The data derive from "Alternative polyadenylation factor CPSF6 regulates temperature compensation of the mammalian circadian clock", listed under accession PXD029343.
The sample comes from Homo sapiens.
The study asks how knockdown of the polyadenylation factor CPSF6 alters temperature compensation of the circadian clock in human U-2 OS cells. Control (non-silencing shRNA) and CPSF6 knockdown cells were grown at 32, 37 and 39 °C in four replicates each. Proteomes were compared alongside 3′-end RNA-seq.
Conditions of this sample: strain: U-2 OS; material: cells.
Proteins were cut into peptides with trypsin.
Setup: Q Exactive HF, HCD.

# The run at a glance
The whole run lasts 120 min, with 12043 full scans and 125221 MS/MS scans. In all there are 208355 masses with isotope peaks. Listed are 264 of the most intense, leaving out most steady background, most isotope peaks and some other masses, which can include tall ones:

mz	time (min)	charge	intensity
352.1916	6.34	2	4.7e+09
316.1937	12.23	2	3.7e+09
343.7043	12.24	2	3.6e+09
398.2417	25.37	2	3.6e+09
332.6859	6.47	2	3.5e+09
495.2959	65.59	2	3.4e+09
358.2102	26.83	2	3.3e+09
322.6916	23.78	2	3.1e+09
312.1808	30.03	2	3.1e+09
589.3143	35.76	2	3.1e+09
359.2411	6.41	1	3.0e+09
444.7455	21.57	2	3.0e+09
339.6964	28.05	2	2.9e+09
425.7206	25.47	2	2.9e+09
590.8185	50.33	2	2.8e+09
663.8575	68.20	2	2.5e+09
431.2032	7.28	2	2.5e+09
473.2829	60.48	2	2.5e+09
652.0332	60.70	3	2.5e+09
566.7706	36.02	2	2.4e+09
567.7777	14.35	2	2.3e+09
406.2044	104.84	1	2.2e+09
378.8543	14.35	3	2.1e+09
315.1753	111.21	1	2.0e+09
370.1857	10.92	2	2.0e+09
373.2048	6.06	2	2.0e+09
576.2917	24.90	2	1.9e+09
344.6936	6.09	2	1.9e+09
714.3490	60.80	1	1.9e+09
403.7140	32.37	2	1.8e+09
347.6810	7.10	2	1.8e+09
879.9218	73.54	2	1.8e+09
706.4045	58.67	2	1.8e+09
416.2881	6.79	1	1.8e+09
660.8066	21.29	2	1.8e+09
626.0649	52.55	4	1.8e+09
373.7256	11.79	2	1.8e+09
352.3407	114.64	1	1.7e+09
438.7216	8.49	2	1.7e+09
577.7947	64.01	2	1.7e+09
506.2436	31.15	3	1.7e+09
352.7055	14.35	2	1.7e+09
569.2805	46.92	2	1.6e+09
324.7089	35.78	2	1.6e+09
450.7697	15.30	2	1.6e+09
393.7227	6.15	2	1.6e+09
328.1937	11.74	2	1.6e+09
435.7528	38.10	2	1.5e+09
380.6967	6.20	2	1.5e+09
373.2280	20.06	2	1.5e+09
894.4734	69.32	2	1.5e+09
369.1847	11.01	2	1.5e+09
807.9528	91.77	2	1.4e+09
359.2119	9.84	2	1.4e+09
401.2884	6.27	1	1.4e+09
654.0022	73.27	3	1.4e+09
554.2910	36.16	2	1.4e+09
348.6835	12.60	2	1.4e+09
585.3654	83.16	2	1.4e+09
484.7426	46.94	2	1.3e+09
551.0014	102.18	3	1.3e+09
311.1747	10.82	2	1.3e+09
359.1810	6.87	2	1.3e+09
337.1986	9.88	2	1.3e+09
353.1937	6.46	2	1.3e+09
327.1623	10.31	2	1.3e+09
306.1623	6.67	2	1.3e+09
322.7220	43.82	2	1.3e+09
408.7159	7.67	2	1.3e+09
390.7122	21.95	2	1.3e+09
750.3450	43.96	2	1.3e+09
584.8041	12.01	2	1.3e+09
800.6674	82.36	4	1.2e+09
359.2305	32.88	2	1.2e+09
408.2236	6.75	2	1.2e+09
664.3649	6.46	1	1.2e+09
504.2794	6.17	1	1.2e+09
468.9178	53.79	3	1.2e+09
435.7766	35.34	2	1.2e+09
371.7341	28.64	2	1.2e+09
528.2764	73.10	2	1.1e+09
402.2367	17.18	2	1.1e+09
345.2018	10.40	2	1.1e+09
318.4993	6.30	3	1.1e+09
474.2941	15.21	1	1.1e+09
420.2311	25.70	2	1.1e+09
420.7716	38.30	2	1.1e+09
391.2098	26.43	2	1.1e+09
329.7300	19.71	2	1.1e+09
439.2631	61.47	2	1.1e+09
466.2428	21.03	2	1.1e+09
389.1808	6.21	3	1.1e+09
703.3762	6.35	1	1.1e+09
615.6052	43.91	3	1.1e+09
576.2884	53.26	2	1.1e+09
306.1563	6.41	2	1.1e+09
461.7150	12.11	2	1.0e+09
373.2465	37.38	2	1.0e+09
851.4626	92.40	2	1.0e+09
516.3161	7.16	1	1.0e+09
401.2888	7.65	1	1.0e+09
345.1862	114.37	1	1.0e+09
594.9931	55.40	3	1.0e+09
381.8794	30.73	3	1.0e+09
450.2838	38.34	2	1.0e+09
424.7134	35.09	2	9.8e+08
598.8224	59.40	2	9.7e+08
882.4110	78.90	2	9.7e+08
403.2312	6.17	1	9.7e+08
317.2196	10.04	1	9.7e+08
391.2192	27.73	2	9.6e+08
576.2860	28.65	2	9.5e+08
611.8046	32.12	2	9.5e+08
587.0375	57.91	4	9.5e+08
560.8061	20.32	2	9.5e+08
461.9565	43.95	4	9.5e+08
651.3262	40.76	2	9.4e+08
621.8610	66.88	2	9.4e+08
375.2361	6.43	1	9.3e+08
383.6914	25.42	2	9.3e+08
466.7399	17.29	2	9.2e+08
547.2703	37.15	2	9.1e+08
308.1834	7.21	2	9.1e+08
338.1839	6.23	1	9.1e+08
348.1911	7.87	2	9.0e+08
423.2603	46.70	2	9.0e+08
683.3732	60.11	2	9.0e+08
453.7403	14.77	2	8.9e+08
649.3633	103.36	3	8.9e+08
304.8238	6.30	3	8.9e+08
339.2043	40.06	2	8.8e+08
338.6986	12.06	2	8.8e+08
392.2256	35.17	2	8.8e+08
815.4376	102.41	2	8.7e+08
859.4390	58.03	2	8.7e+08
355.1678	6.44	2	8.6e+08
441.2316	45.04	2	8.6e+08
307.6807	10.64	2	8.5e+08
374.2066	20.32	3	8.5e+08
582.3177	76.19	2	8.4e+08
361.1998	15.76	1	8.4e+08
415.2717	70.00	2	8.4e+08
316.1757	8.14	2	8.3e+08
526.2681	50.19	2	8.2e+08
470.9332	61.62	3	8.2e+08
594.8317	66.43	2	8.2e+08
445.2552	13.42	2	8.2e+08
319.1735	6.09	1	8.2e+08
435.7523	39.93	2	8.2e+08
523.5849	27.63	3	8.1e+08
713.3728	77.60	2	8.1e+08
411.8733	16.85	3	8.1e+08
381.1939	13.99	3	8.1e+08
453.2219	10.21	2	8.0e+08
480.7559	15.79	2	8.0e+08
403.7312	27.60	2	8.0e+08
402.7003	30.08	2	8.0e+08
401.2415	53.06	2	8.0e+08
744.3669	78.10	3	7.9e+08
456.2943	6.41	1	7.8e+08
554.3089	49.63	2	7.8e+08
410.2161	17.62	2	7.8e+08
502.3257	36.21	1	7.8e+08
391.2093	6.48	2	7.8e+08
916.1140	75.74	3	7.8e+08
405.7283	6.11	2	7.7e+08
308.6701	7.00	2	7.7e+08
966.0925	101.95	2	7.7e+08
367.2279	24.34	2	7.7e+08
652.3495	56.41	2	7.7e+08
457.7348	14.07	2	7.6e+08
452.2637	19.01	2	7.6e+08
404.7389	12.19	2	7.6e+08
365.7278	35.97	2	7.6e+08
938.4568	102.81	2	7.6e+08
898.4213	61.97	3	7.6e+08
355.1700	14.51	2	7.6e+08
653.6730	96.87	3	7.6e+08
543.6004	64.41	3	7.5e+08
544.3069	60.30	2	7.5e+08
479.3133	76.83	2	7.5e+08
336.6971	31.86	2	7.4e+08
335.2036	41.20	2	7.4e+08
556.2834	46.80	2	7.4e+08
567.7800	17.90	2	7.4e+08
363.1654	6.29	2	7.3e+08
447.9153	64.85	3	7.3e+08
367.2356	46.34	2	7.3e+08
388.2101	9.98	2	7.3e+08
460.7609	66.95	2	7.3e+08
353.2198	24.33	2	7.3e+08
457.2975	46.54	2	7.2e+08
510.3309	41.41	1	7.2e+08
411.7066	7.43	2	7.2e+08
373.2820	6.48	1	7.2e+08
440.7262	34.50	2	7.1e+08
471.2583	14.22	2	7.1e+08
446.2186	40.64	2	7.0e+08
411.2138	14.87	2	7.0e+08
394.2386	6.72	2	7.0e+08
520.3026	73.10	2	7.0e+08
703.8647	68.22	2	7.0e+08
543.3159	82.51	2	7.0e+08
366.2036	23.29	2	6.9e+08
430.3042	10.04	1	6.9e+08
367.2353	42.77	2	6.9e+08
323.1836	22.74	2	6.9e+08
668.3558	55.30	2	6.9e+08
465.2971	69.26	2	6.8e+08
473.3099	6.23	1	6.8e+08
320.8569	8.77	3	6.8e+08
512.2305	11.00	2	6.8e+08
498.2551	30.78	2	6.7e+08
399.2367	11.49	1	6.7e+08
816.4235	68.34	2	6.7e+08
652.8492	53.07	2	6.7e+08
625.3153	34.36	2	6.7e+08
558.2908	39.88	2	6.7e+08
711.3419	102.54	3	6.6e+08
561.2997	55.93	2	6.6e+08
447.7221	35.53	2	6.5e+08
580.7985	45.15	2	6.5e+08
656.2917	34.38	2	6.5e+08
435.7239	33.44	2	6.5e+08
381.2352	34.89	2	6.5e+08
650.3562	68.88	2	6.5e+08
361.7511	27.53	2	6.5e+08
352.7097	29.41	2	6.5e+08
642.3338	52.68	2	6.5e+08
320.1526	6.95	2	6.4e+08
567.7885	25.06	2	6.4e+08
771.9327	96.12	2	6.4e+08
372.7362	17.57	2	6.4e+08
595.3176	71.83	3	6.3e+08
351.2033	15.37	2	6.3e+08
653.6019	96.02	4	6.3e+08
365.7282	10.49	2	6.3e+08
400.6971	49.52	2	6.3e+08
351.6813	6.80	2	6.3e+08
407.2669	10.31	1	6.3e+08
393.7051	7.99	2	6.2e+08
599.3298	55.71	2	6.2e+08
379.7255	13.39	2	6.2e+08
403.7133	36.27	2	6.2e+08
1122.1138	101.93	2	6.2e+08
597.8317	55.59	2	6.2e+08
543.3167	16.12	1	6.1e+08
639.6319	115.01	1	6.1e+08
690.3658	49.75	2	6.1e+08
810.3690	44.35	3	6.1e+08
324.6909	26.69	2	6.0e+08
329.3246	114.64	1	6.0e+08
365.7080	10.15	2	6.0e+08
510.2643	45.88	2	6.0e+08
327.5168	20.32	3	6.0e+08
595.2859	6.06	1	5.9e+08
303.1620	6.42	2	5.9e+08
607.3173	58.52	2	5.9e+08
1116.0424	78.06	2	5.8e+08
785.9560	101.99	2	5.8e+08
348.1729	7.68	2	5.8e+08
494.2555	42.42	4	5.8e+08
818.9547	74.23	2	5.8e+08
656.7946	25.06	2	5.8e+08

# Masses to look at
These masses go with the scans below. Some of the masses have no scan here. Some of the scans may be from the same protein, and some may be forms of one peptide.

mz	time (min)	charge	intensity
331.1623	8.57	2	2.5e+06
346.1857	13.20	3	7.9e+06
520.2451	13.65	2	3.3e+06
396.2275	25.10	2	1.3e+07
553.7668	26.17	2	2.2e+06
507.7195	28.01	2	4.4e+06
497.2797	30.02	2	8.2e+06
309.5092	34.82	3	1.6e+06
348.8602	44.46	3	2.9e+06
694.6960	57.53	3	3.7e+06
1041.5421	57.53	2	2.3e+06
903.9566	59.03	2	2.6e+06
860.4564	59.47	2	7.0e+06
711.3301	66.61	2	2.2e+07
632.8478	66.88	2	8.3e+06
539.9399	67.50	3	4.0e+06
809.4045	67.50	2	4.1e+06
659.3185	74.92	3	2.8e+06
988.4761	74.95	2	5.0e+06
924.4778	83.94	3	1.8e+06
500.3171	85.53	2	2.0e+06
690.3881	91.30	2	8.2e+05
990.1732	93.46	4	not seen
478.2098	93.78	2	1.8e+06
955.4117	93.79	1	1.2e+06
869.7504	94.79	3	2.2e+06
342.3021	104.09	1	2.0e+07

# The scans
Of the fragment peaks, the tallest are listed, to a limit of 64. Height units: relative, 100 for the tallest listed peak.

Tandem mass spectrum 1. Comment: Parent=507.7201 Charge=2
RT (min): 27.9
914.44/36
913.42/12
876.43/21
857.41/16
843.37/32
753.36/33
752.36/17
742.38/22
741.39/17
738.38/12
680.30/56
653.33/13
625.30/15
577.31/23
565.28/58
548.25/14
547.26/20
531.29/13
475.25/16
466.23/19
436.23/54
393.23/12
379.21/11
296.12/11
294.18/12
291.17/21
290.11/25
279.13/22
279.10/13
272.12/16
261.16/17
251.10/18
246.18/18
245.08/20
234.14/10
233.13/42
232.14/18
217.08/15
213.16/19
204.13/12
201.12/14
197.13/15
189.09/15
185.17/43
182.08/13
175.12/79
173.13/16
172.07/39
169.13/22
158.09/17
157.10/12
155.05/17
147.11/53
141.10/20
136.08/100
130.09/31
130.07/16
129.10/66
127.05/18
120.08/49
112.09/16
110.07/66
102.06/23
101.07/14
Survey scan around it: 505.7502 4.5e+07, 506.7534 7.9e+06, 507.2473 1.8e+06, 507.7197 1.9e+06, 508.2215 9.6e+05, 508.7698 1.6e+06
Annotated peaks: 102.06 is immonium E | 112.09 is immonium R-NH3 | 120.08 is immonium F | 136.08 is immonium Y | 155.05 is b2-NH3 | 158.09 is y1-NH3 | 172.07 is b2 | 175.12 is y1 | 232.14 is y2 | 379.21 is y3 | 436.23 is y4 | 547.26 is y5-H2O | 565.28 is y5 | 680.30 is y6 | 843.37 is y7
ID: GNYDEGFGR
Conf.: very high, 99%

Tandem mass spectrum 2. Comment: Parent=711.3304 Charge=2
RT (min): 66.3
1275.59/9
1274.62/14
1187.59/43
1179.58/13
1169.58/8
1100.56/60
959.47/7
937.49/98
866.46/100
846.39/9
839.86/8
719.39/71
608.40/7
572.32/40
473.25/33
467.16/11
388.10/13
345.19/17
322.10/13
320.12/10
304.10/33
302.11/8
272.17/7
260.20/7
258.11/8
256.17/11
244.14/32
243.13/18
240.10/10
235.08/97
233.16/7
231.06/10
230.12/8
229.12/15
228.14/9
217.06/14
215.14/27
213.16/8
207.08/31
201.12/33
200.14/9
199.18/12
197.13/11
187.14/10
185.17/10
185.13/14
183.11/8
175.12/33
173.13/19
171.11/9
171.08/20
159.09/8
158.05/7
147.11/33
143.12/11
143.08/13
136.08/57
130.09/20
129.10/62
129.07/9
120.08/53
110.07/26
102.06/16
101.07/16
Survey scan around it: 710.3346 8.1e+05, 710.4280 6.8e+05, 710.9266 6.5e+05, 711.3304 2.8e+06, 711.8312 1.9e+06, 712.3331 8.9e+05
Annotated peaks: no ion series assigned
ID: unknown

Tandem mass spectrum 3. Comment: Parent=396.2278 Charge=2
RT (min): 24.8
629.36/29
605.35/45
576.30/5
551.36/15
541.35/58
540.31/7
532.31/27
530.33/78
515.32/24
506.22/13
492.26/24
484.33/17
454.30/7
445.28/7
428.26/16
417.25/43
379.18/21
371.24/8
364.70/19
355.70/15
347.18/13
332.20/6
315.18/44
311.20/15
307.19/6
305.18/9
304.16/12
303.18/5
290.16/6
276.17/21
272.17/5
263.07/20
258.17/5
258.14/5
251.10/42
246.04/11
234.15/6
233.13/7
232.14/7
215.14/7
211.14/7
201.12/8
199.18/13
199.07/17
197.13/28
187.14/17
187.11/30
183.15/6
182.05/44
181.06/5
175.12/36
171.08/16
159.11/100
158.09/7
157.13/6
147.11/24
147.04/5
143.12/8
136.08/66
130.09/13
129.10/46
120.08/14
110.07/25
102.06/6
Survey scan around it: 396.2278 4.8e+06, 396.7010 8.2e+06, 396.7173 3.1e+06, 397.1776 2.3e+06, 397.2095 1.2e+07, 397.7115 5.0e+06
Annotated peaks: 158.09 is y1-NH3 | 159.11 is a2 | 175.12 is y1 | 187.11 is b2 | 232.14 is y2 | 303.18 is y5 2+ | 379.18 is y3 | 428.26 is y4-CH4SO | 492.26 is y4 | 541.35 is y5-CH4SO | 605.35 is y5
ID: SVLIM(ox)GR
Conf.: very high, 99%

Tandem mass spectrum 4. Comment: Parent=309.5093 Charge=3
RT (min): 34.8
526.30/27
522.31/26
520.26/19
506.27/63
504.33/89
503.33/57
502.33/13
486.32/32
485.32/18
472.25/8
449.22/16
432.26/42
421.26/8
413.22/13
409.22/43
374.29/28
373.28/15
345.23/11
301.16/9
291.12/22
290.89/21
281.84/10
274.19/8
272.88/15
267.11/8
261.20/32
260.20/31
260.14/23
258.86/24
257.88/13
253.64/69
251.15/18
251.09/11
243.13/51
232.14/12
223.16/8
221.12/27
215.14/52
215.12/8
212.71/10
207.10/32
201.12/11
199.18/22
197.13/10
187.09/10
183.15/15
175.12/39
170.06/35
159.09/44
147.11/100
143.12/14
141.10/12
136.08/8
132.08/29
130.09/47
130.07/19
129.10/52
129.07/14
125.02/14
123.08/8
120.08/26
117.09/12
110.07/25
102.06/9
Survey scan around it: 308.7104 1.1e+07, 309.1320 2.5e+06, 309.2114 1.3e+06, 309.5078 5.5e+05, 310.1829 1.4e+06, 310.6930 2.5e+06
Annotated peaks: 102.06 is immonium E | 110.07 is immonium H | 129.10 is y1-H2O | 130.07 is y2-NH3 2+ | 130.09 is y1-NH3 | 147.11 is y1 | 159.09 is immonium W | 197.13 is b2-H2O | 215.14 is b2 | 413.22 is y3 | 526.30 is y4
ID: LTWLHEK
Conf.: high, 90%

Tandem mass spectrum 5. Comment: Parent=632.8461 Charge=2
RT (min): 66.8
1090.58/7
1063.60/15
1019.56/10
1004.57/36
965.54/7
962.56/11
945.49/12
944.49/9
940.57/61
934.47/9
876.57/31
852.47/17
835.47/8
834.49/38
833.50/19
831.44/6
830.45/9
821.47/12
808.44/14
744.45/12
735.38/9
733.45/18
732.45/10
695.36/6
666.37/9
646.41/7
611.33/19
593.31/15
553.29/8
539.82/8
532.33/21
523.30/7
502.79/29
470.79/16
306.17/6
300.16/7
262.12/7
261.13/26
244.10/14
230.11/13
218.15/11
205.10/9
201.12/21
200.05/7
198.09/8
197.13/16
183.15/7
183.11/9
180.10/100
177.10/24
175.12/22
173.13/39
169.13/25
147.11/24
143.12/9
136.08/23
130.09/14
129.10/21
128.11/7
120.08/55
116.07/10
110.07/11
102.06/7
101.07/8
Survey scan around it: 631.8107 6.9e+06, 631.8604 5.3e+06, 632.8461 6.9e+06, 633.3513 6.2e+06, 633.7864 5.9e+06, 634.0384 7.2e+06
Annotated peaks: 175.12 is y1 | 197.13 is b2-CH4SO | 261.13 is b2 | 502.79 is y8 2+ | 532.33 is y4 | 695.36 is y5 | 808.44 is y6 | 1004.57 is y8 | 1090.58 is b9
ID: LM(ox)PVIM(diox)IIMR
Conf.: low, 40%
Alternatives: something unlisted (low, 60%)

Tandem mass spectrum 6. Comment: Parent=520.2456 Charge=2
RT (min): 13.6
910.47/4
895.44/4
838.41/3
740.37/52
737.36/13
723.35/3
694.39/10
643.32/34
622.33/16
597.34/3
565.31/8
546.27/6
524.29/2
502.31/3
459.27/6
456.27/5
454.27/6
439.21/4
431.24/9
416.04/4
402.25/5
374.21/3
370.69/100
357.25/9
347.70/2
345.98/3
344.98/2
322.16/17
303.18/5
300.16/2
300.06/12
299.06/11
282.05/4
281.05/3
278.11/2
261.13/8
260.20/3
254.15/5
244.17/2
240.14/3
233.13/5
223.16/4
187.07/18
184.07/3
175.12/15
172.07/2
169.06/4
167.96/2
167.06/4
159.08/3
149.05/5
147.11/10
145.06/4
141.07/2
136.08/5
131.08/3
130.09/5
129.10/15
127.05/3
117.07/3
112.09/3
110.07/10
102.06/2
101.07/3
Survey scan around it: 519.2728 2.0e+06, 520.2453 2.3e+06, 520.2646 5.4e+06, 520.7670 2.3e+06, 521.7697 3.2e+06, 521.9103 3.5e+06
Annotated peaks: 101.07 is immonium Q | 112.09 is immonium R-NH3 | 117.07 is a2 | 127.05 is b2-H2O | 136.08 is immonium Y | 145.06 is b2 | 175.12 is y1 | 184.07 is b3-H2O | 303.18 is y2 | 402.25 is y3 | 439.21 is y8-H2O 2+ | 565.31 is y4 | 622.33 is y5 | 737.36 is y6 | 838.41 is y7 | 895.44 is y8
ID: GSGTN(deam)GYVQR
Conf.: very high, 99%

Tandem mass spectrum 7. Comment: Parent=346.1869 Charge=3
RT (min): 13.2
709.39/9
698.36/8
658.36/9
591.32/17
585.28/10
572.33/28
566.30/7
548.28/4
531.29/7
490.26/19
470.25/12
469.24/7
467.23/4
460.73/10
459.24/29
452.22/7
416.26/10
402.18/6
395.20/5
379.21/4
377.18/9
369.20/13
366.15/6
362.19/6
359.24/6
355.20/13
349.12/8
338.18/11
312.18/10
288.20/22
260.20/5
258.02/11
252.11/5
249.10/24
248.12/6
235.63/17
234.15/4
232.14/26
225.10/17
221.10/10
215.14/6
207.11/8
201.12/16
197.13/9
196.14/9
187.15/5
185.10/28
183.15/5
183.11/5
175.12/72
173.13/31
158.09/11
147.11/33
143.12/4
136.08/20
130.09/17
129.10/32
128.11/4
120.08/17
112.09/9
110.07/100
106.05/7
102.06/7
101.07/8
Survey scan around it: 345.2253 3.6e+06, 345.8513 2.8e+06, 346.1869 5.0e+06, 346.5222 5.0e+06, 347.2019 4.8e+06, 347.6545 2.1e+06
Annotated peaks: 110.07 is immonium H | 112.09 is immonium R-NH3 | 120.08 is immonium F | 158.09 is y1-NH3 | 175.12 is y1 | 312.18 is y2 | 355.20 is y5 2+ | 366.15 is int NNH | 459.24 is y3 | 460.73 is y7-NH3 2+ | 469.24 is y7 2+ | 572.33 is y4 | 709.39 is y5
ID: VNNHLFHR
Conf.: very high, 99%
Likely co-fragmented peptide: QHIQDGALR/3 at m/z 346.52, with 288.20 is y2 | 359.24 is y3 | 379.21 is b3 | 416.26 is y4 | 531.29 is y5

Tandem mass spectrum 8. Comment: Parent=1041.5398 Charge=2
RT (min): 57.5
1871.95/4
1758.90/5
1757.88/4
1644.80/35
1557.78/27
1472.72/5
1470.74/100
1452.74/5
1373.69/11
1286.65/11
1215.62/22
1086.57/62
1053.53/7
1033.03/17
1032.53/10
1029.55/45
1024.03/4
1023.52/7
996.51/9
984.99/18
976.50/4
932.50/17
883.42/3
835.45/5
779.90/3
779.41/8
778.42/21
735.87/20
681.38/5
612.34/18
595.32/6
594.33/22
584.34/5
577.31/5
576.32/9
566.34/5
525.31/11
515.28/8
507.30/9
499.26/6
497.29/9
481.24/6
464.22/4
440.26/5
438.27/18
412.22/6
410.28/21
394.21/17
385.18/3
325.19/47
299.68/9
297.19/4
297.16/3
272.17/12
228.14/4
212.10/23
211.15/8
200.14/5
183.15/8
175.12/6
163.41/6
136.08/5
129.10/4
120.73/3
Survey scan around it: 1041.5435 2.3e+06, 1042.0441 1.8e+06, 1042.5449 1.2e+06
Annotated peaks: 175.12 is y1 | 183.15 is a2 | 200.14 is int NL-CO | 211.15 is b2 | 212.10 is int PN | 228.14 is int NL | 272.17 is y2 | 297.19 is a3 | 325.19 is b3 | 385.18 is int PSAE | 410.28 is a4 | 412.22 is int PNLS | 438.27 is b4 | 440.26 is y4 | 507.30 is b5-H2O | 515.28 is y11 2+ | 525.31 is b5 | 594.33 is b6-H2O | 595.32 is b6-NH3 | 612.34 is b6 | 681.38 is y7 | 735.87 is y16 2+ | 778.42 is y8 | 835.45 is y9 | 932.50 is y10 | 976.50 is y21-NH3 2+ | 984.99 is y21 2+ | 996.51 is b10 | 1029.55 is y11 | 1032.53 is parent-H2O 2+ | 1033.03 is parent-NH3 2+ | 1053.53 is b11 | 1086.57 is y12 | 1215.62 is y13 | 1286.65 is y14 | 1373.69 is y15 | 1452.74 is y16-H2O | 1470.74 is y16 | 1557.78 is y17 | 1644.80 is y18 | 1757.88 is y19 | 1871.95 is y20
ID: LPNLSSPSAEGPPGPPSGPAPR
Conf.: very high, 99%

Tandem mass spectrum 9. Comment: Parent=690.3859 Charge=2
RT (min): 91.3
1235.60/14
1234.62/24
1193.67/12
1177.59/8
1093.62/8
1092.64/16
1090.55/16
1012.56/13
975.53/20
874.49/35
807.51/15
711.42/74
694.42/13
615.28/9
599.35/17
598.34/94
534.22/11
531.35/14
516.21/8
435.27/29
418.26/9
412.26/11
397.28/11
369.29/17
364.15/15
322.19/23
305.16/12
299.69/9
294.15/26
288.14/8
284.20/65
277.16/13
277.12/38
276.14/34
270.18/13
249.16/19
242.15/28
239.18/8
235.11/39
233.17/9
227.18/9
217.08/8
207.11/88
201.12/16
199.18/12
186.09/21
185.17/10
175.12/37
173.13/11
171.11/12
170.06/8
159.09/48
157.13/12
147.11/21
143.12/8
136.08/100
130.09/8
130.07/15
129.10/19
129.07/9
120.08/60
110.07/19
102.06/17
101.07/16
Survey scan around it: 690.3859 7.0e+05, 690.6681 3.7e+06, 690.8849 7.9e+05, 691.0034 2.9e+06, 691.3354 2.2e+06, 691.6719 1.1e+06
Annotated peaks: 129.10 is y1-H2O | 130.09 is y1-NH3 | 136.08 is immonium Y | 147.11 is y1 | 159.09 is immonium W | 288.14 is b2 | 418.26 is y4 | 531.35 is y5 | 694.42 is y6 | 807.51 is y7 | 1092.64 is y10 | 1193.67 is y11
ID: WTDGLLYLGTIK
Conf.: very high, 99%
Likely co-fragmented peptide: SFESTVGQGSDTYIYIFR/3 at m/z 690.67, with 175.12 is y1 | 235.11 is b2 | 322.19 is y2 | 364.15 is b3 | 435.27 is y3 | 598.34 is y4 | 711.42 is y5 | 874.49 is y6 | 975.53 is y7 | 1177.59 is y9 | 1234.62 is y10

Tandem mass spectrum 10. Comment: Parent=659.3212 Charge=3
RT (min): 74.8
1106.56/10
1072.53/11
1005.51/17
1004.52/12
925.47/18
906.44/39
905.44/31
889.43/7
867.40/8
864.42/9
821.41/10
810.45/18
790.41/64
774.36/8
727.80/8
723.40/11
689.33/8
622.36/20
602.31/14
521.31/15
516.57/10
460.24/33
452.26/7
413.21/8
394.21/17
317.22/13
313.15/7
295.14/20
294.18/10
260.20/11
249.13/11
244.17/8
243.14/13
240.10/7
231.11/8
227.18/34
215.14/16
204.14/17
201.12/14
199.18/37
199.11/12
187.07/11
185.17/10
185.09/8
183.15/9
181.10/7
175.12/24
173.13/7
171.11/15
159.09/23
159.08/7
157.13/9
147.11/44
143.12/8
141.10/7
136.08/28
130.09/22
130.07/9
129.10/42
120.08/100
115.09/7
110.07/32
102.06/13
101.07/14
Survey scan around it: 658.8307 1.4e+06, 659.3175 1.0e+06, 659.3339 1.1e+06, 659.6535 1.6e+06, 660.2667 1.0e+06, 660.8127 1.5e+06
Annotated peaks: 101.07 is immonium Q | 102.06 is immonium E | 120.08 is immonium F | 129.10 is y1-H2O | 130.09 is y1-NH3 | 147.11 is y1 | 199.18 is a2 | 204.14 is y2 | 227.18 is b2 | 317.22 is y3 | 521.31 is y5 | 622.36 is y6 | 689.33 is b6 | 723.40 is y7 | 810.45 is y8 | 925.47 is y9 | 1072.53 is y10
ID: LLAEM(ox)DSQFDSTTGFLGK
Conf.: very high, 99%
Likely co-fragmented peptide: GGPTVDPEELFR/2 at m/z 658.83, with 175.12 is y1 | 313.15 is b4 | 790.41 is y6 | 905.44 is y7 | 1004.52 is y8

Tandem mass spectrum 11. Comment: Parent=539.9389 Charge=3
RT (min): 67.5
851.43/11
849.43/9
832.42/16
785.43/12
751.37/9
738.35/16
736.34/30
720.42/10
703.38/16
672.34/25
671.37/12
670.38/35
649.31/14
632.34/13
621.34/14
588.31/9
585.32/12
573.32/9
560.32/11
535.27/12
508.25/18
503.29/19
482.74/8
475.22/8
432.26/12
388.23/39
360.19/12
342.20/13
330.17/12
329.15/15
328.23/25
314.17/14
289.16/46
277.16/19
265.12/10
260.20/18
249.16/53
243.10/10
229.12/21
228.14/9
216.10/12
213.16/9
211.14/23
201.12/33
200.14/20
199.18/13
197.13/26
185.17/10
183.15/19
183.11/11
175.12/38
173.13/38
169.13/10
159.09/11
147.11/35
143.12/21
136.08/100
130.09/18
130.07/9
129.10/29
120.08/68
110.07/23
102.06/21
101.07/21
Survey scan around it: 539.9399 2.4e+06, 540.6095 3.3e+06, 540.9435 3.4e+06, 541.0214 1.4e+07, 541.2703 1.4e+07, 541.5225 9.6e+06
Annotated peaks: 102.06 is immonium E | 136.08 is immonium Y | 175.12 is y1 | 249.16 is a2 | 277.16 is b2 | 289.16 is y3 | 330.17 is int TVE | 360.19 is b3-H2O | 388.23 is y4 | 535.27 is y5 | 585.32 is y6-CH4SO | 588.31 is b5-H2O | 649.31 is y6 | 672.34 is y7-CH4SO | 736.34 is y7 | 751.37 is b6-H2O | 785.43 is y8-CH4SO | 849.43 is y8
ID: LYTVEYLSNM(ox)VGGR
Conf.: very high, 99%
Likely co-fragmented peptide: HEQILVLDPPTDLK/3 at m/z 539.97, with 147.11 is y1 | 260.20 is y2 | 508.25 is b4 | 573.32 is y5 | 621.34 is b5 | 670.38 is y6

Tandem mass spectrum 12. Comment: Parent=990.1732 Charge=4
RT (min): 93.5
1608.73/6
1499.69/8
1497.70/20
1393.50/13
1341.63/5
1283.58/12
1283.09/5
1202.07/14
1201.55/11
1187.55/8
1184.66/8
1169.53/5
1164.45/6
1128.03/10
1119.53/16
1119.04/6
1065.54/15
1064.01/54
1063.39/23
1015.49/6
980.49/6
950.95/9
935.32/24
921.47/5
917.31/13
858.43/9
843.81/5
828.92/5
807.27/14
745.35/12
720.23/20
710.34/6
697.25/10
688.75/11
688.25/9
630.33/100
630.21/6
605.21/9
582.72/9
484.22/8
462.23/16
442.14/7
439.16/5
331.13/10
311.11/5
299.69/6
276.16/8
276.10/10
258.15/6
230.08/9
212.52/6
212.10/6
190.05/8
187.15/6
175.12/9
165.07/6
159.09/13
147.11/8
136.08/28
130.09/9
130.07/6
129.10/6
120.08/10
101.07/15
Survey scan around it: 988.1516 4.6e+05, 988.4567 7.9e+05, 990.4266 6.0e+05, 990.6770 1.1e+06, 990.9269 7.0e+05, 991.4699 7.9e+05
Annotated peaks: 101.07 is immonium Q | 129.10 is y1-H2O | 130.07 is y2-NH3 2+ | 130.09 is y1-NH3 | 136.08 is immonium Y | 147.11 is y1 | 159.09 is immonium W | 190.05 is b1 | 230.08 is int ND | 258.15 is y2-H2O | 276.10 is int M(ox)Q | 276.16 is y2 | 311.11 is int YM(ox) | 331.13 is int DSQ | 442.14 is b3 | 462.23 is y3 | 484.22 is int PAWE | 582.72 is b9 2+ | 605.21 is b4 | 630.33 is y5 | 688.25 is b11-H2O 2+ | 688.75 is b11-NH3 2+ | 697.25 is b11 2+ | 720.23 is b5 | 745.35 is y6 | 807.27 is b6 | 828.92 is y13 2+ | 858.43 is y7 | 917.31 is b7-H2O | 935.32 is b7 | 950.95 is y15 2+ | 1015.49 is y16 2+ | 1063.39 is b8 | 1064.01 is y17 2+ | 1119.04 is y18-H2O 2+ | 1119.53 is y18-NH3 2+ | 1128.03 is y18 2+ | 1164.45 is b9 | 1201.55 is y19 2+ | 1283.09 is y20 2+ | 1393.50 is b11
ID: (ac)-M(ox)DHYDSQQTNDYM(ox)QPEEDWDRDLLLDPAWEK
Conf.: very high, 99%

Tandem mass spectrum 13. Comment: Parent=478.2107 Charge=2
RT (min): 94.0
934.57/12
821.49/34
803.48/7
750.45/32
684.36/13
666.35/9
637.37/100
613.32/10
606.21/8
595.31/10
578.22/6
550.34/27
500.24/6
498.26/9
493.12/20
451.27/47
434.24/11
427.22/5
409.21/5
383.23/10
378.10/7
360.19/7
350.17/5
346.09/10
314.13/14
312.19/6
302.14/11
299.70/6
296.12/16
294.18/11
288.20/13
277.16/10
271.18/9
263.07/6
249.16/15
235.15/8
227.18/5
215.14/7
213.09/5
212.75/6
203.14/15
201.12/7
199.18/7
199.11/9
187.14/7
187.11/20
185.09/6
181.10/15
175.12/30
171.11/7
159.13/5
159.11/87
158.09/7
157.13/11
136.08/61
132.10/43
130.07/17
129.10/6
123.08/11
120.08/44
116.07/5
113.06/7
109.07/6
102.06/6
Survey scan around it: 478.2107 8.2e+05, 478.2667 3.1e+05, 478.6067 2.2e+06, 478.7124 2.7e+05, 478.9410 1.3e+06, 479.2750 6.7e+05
Annotated peaks: 120.08 is immonium F | 132.10 is y1 | 203.14 is y2 | 346.09 is b3 | 493.12 is b4 | 578.22 is a5 | 606.21 is b5
ID: DDDM(ox)LFAL
Conf.: high, 90%

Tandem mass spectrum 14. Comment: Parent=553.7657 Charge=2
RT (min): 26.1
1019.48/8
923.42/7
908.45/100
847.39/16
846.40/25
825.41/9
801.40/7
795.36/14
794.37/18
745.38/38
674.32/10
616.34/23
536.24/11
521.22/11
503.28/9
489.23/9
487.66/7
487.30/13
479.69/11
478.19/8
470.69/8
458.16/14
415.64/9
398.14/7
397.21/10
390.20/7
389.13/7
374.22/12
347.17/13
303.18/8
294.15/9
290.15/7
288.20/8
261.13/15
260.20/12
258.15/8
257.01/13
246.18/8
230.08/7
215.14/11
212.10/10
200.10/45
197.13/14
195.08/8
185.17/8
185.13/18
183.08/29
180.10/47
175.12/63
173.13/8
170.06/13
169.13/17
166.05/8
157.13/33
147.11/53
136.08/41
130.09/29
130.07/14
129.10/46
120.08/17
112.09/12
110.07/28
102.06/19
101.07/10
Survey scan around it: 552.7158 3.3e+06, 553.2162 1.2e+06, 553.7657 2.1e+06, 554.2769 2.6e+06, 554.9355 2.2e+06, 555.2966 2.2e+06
Annotated peaks: 129.10 is y1-H2O | 130.09 is y1-NH3 | 136.08 is immonium Y | 147.11 is y1 | 197.13 is b2-CH4SO | 261.13 is b2 | 397.21 is y3 | 674.32 is y5 | 846.40 is y7
ID: LM(ox)TAYNSYK
Conf.: very high, 99%

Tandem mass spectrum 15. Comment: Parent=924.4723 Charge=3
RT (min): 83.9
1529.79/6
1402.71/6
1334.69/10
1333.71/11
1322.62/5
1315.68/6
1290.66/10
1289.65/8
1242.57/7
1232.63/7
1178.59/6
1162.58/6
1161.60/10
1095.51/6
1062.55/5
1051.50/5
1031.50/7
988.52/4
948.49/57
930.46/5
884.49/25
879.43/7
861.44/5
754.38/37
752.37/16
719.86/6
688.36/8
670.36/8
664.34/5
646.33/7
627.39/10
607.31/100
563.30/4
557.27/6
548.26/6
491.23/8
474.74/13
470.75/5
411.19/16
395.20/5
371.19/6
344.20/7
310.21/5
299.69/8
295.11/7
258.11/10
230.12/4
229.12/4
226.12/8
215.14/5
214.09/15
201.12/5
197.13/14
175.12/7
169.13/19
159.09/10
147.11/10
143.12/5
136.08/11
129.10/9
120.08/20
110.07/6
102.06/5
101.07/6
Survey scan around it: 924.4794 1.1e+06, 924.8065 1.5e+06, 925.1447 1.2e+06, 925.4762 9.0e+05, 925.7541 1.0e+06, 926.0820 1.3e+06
Annotated peaks: 101.07 is a2 | 102.06 is immonium E | 110.07 is immonium H | 120.08 is immonium F | 129.10 is y1-H2O | 147.11 is y1 | 159.09 is immonium W | 230.12 is a3 | 258.11 is b3 | 344.20 is int PVF | 371.19 is b4 | 395.20 is y3 | 474.74 is y9 2+ | 491.23 is int PVFM(ox) | 548.26 is y10 2+ | 557.27 is b5 | 563.30 is int PHGTVA | 670.36 is b6 | 688.36 is y7-CH4SO | 719.86 is y13 2+ | 752.37 is y7 | 930.46 is y9-H2O | 948.49 is y9 | 1062.55 is b10 | 1095.51 is y10 | 1161.60 is b11 | 1178.59 is y11-CH4SO | 1232.63 is b12 | 1242.57 is y11 | 1315.68 is b13-H2O | 1333.71 is b13 | 1529.79 is b15
ID: AGELWLPHGTVATPVFM(ox)PVGTQATM(ox)K
Conf.: very high, 99%

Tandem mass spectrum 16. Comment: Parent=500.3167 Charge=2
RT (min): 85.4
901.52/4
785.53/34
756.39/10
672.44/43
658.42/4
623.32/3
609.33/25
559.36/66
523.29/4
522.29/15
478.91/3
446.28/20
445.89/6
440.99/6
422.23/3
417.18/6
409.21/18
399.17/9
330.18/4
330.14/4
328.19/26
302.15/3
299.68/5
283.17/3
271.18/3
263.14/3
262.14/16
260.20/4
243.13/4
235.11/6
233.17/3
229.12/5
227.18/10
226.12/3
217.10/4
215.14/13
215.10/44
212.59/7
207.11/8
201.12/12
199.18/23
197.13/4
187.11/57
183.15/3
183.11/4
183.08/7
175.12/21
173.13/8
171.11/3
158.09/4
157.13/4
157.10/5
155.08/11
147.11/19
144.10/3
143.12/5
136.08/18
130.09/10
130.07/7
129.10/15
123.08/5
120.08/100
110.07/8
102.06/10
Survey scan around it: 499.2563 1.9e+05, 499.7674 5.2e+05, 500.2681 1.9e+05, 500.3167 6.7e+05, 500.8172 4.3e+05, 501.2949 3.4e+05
Annotated peaks: 158.09 is y1-NH3 | 175.12 is y1 | 187.11 is a2 | 215.10 is b2 | 271.18 is y2-NH3 | 328.19 is b3 | 446.28 is y4 | 559.36 is y5 | 672.44 is y6 | 785.53 is y7
ID: DVLILSALR
Conf.: very high, 99%

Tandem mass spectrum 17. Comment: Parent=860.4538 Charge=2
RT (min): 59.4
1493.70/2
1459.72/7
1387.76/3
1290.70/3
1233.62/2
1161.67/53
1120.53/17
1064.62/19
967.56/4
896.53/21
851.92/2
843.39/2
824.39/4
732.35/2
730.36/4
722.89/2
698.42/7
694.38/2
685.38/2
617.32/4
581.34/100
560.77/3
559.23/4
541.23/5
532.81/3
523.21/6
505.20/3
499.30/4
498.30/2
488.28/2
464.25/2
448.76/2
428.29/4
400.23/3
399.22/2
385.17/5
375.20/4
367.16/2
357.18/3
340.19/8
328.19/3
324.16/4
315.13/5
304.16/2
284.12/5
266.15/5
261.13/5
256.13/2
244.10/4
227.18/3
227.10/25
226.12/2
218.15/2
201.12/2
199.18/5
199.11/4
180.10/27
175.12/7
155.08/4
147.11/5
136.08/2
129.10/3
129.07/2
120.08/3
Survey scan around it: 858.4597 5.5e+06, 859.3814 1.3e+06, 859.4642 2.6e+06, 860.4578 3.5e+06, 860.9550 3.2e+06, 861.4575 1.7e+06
Annotated peaks: 155.08 is int GP | 175.12 is y1 | 199.11 is int PT | 199.18 is int LL-CO | 227.10 is int PE | 227.18 is int LL | 256.13 is int TGP | 266.15 is int PPA | 284.12 is int GPE | 304.16 is y2 | 315.13 is b4-H2O | 324.16 is int PEP | 375.20 is y3 | 385.17 is int TGPE | 448.76 is y8 2+ | 464.25 is int PPAPT | 488.28 is y4 | 532.81 is y10 2+ | 541.23 is b6-H2O | 559.23 is b6 | 581.34 is y11 2+ | 685.38 is y13-H2O 2+ | 694.38 is y13 2+ | 698.42 is y6 | 722.89 is y14 2+ | 824.39 is b9 | 896.53 is y8 | 967.56 is y9 | 1064.62 is y10 | 1161.67 is y11 | 1290.70 is y12 | 1387.76 is y13
ID: SSTGPEPPAPTPLLAER
Conf.: very high, 99%

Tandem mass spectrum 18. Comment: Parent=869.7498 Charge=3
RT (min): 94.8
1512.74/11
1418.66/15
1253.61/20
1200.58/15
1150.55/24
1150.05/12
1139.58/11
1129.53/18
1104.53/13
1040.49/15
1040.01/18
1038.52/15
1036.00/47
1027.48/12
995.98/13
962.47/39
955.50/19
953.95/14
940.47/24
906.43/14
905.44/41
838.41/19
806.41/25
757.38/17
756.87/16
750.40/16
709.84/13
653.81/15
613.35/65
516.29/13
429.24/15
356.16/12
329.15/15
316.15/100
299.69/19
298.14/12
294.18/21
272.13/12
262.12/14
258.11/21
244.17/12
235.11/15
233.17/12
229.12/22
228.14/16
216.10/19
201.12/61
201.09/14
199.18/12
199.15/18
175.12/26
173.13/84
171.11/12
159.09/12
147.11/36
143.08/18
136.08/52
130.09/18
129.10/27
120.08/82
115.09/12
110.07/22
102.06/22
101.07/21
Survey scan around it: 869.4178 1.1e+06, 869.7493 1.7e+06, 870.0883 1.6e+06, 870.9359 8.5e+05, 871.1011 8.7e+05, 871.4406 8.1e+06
Annotated peaks: 101.07 is immonium Q | 102.06 is immonium E | 110.07 is immonium H | 115.09 is a2 | 120.08 is immonium F | 136.08 is immonium Y | 143.08 is b2 | 175.12 is y1 | 258.11 is int AEG | 272.13 is b3 | 329.15 is b4 | 516.29 is y4 | 613.35 is y5 | 709.84 is y12 2+ | 750.40 is y6 | 757.38 is y13-H2O 2+ | 838.41 is y15 2+ | 940.47 is y17 2+ | 995.98 is y18-NH3 2+ | 1040.01 is y19 2+ | 1104.53 is y20 2+ | 1129.53 is y9 | 1200.58 is y10 | 1253.61 is y11-H2O | 1418.66 is y12
ID: AAEGAEAQGFSGLFAAYTDHPPPFR
Conf.: very high, 99%

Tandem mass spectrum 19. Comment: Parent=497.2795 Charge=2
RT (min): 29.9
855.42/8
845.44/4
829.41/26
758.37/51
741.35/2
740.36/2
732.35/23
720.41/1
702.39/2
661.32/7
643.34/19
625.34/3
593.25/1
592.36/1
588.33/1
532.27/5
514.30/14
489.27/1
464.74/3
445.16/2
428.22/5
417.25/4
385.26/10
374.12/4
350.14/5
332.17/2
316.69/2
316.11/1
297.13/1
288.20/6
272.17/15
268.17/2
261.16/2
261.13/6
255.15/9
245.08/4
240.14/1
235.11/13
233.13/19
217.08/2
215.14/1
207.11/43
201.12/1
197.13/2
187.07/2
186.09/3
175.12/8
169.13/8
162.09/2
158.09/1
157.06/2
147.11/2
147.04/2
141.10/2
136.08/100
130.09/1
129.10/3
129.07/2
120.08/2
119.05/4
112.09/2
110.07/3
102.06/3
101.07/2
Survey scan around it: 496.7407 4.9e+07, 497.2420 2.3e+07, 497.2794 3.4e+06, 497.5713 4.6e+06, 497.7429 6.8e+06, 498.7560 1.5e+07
Annotated peaks: 102.06 is immonium E | 112.09 is immonium R-NH3 | 158.09 is y1-NH3 | 175.12 is y1 | 288.20 is y2 | 385.26 is y3 | 514.30 is y4
ID: RPEPEPLR
Conf.: moderate, 65%
Alternatives: something unlisted (very low, 35%)
Likely co-fragmented peptide: M(ox)LAEDELR/2 at m/z 496.74, with 261.13 is b2 | 332.17 is b3 | 417.25 is y3 | 532.27 is y4 | 661.32 is y5 | 732.35 is y6 | 845.44 is y7

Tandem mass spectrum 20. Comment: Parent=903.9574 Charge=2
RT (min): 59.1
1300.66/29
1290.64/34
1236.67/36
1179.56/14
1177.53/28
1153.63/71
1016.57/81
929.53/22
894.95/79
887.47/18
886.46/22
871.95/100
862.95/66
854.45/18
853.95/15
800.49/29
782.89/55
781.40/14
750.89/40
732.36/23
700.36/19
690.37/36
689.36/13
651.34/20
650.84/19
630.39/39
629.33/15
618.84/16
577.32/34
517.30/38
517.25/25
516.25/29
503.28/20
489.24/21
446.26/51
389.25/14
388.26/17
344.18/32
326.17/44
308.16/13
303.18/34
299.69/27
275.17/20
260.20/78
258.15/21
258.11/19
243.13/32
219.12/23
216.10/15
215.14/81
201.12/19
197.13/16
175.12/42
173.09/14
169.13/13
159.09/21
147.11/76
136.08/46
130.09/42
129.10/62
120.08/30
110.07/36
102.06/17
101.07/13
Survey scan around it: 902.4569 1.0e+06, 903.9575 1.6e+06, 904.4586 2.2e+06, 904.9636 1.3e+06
Annotated peaks: 102.06 is a1 | 110.07 is immonium H | 129.10 is y1-H2O | 130.09 is y1-NH3 | 136.08 is immonium Y | 147.11 is y1 | 215.14 is a2 | 243.13 is b2 | 258.11 is int AGE | 260.20 is y2 | 326.17 is b3-H2O | 344.18 is b3 | 446.26 is y4 | 489.24 is b4-H2O | 517.30 is y5 | 577.32 is y11 2+ | 618.84 is y12-CH4SO 2+ | 630.39 is y6 | 650.84 is y12 2+ | 651.34 is y12 2+ isotope | 700.36 is y13-CH4SO 2+ | 732.36 is y13 2+ | 750.89 is y14-CH4SO 2+ | 782.89 is y14 2+ | 800.49 is y8 | 871.95 is parent-CH4SO 2+ | 894.95 is parent-H2O 2+ | 929.53 is y9 | 1016.57 is y10 | 1153.63 is y11 | 1177.53 is b10 | 1236.67 is y12-CH4SO | 1300.66 is y12
ID: EITYM(ox)HSEGILAGELK
Conf.: very high, 99%

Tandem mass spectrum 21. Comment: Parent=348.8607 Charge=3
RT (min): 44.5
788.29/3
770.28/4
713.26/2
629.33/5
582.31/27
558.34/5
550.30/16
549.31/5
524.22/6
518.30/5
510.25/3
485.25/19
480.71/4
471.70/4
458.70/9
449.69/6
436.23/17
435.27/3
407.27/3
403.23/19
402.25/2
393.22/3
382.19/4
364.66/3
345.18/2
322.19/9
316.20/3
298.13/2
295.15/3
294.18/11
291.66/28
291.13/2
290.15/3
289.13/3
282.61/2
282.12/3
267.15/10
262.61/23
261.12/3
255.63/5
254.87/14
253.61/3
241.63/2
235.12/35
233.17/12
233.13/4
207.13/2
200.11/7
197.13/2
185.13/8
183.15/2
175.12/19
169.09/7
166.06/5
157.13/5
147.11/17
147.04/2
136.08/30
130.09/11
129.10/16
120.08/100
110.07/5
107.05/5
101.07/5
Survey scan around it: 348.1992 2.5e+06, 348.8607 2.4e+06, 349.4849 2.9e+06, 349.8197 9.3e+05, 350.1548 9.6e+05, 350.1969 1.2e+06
Annotated peaks: 101.07 is immonium Q | 110.07 is immonium H | 120.08 is immonium F | 129.10 is y1-H2O | 130.09 is y1-NH3 | 147.11 is y1 | 207.13 is a2 | 235.12 is b2 | 255.63 is b4 2+ | 294.18 is y2 | 382.19 is b3 | 407.27 is y3 | 510.25 is b4 | 518.30 is y4-NH3
ID: PHFQQLFK
Conf.: very high, 99%

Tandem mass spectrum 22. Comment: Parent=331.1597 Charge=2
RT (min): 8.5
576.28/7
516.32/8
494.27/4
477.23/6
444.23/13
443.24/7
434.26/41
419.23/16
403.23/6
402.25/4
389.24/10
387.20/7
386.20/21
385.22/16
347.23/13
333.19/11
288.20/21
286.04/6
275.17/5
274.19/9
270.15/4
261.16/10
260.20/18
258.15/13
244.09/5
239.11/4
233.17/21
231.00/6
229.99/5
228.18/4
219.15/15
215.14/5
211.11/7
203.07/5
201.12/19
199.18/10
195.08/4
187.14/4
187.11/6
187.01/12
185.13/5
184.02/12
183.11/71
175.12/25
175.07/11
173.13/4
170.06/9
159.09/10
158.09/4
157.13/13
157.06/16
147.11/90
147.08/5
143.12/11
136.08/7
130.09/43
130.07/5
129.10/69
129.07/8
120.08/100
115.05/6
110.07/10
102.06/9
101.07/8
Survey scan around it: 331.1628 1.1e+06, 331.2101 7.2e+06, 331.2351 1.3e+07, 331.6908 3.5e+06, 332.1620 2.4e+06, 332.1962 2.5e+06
Annotated peaks: no ion series assigned
ID: unknown

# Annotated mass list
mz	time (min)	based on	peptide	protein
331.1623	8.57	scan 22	unknown	-
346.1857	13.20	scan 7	VNNHLFHR	PIP4K2C
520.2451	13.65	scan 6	GSGTN(deam)GYVQR	SRRM2
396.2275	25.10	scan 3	SVLIM(ox)GR	GFPT1
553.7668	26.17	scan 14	LM(ox)TAYNSYK	SEL1L
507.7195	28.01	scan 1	GNYDEGFGR	LIMD2
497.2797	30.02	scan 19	RPEPEPLR (uncertain)	PHF1, if the peptide is right
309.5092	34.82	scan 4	LTWLHEK	IFI44
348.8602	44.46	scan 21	PHFQQLFK	LIMD2
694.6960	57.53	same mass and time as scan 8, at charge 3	LPNLSSPSAEGPPGPPSGPAPR	TOM1
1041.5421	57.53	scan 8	LPNLSSPSAEGPPGPPSGPAPR	TOM1
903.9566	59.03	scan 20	EITYM(ox)HSEGILAGELK	GFPT1 (or a close relative)
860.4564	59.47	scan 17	SSTGPEPPAPTPLLAER	SRRM2
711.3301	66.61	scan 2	unknown	-
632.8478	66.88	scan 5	LM(ox)PVIM(diox)IIMR (only a guess)	GFPT1, if the peptide is right
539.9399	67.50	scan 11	LYTVEYLSNM(ox)VGGR	BLMH
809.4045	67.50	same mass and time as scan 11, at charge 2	LYTVEYLSNM(ox)VGGR	BLMH
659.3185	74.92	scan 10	LLAEM(ox)DSQFDSTTGFLGK	BET1
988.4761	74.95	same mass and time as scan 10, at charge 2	LLAEM(ox)DSQFDSTTGFLGK	BET1
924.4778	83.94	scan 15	AGELWLPHGTVATPVFM(ox)PVGTQATM(ox)K	QTRT1
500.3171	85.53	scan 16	DVLILSALR	IFI44
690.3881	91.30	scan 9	WTDGLLYLGTIK	PHF1
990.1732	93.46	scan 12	(ac)-M(ox)DHYDSQQTNDYM(ox)QPEEDWDRDLLLDPAWEK	ACTN1
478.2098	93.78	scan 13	DDDM(ox)LFAL	TOM1
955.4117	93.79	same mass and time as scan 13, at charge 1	DDDM(ox)LFAL	TOM1
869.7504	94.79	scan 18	AAEGAEAQGFSGLFAAYTDHPPPFR	VPS18
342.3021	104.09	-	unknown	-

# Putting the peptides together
- Scans 1 and 21: 2 peptides of LIM domain-containing protein 2 (LIMD2, Q9BT23). These scans cover residues 90-97 and 100-108 of its 127 residues.
- Scans 3 and 20: 2 peptides of Glutamine--fructose-6-phosphate aminotransferase [isomerizing] 1 (GFPT1, Q06210). These scans cover residues 557-563 and 579-594 of its 699 residues. 1 of the peptides could also come from a close relative. Scan 5 may belong here too.
- Scans 4 and 16: 2 peptides of Interferon-induced protein 44 (IFI44, Q8TCB0). These scans cover residues 7-13 and 403-411 of its 444 residues.
- Scans 6 and 17: 2 peptides of Serine/arginine repetitive matrix protein 2 (SRRM2, Q9UQ35). These scans cover residues 12-21 and 357-373 of its 2752 residues.
- Scans 8 and 13: 2 peptides of Target of Myb1 membrane trafficking protein (TOM1, O60784). These scans cover residues 457-478 and 485-492 of its 492 residues.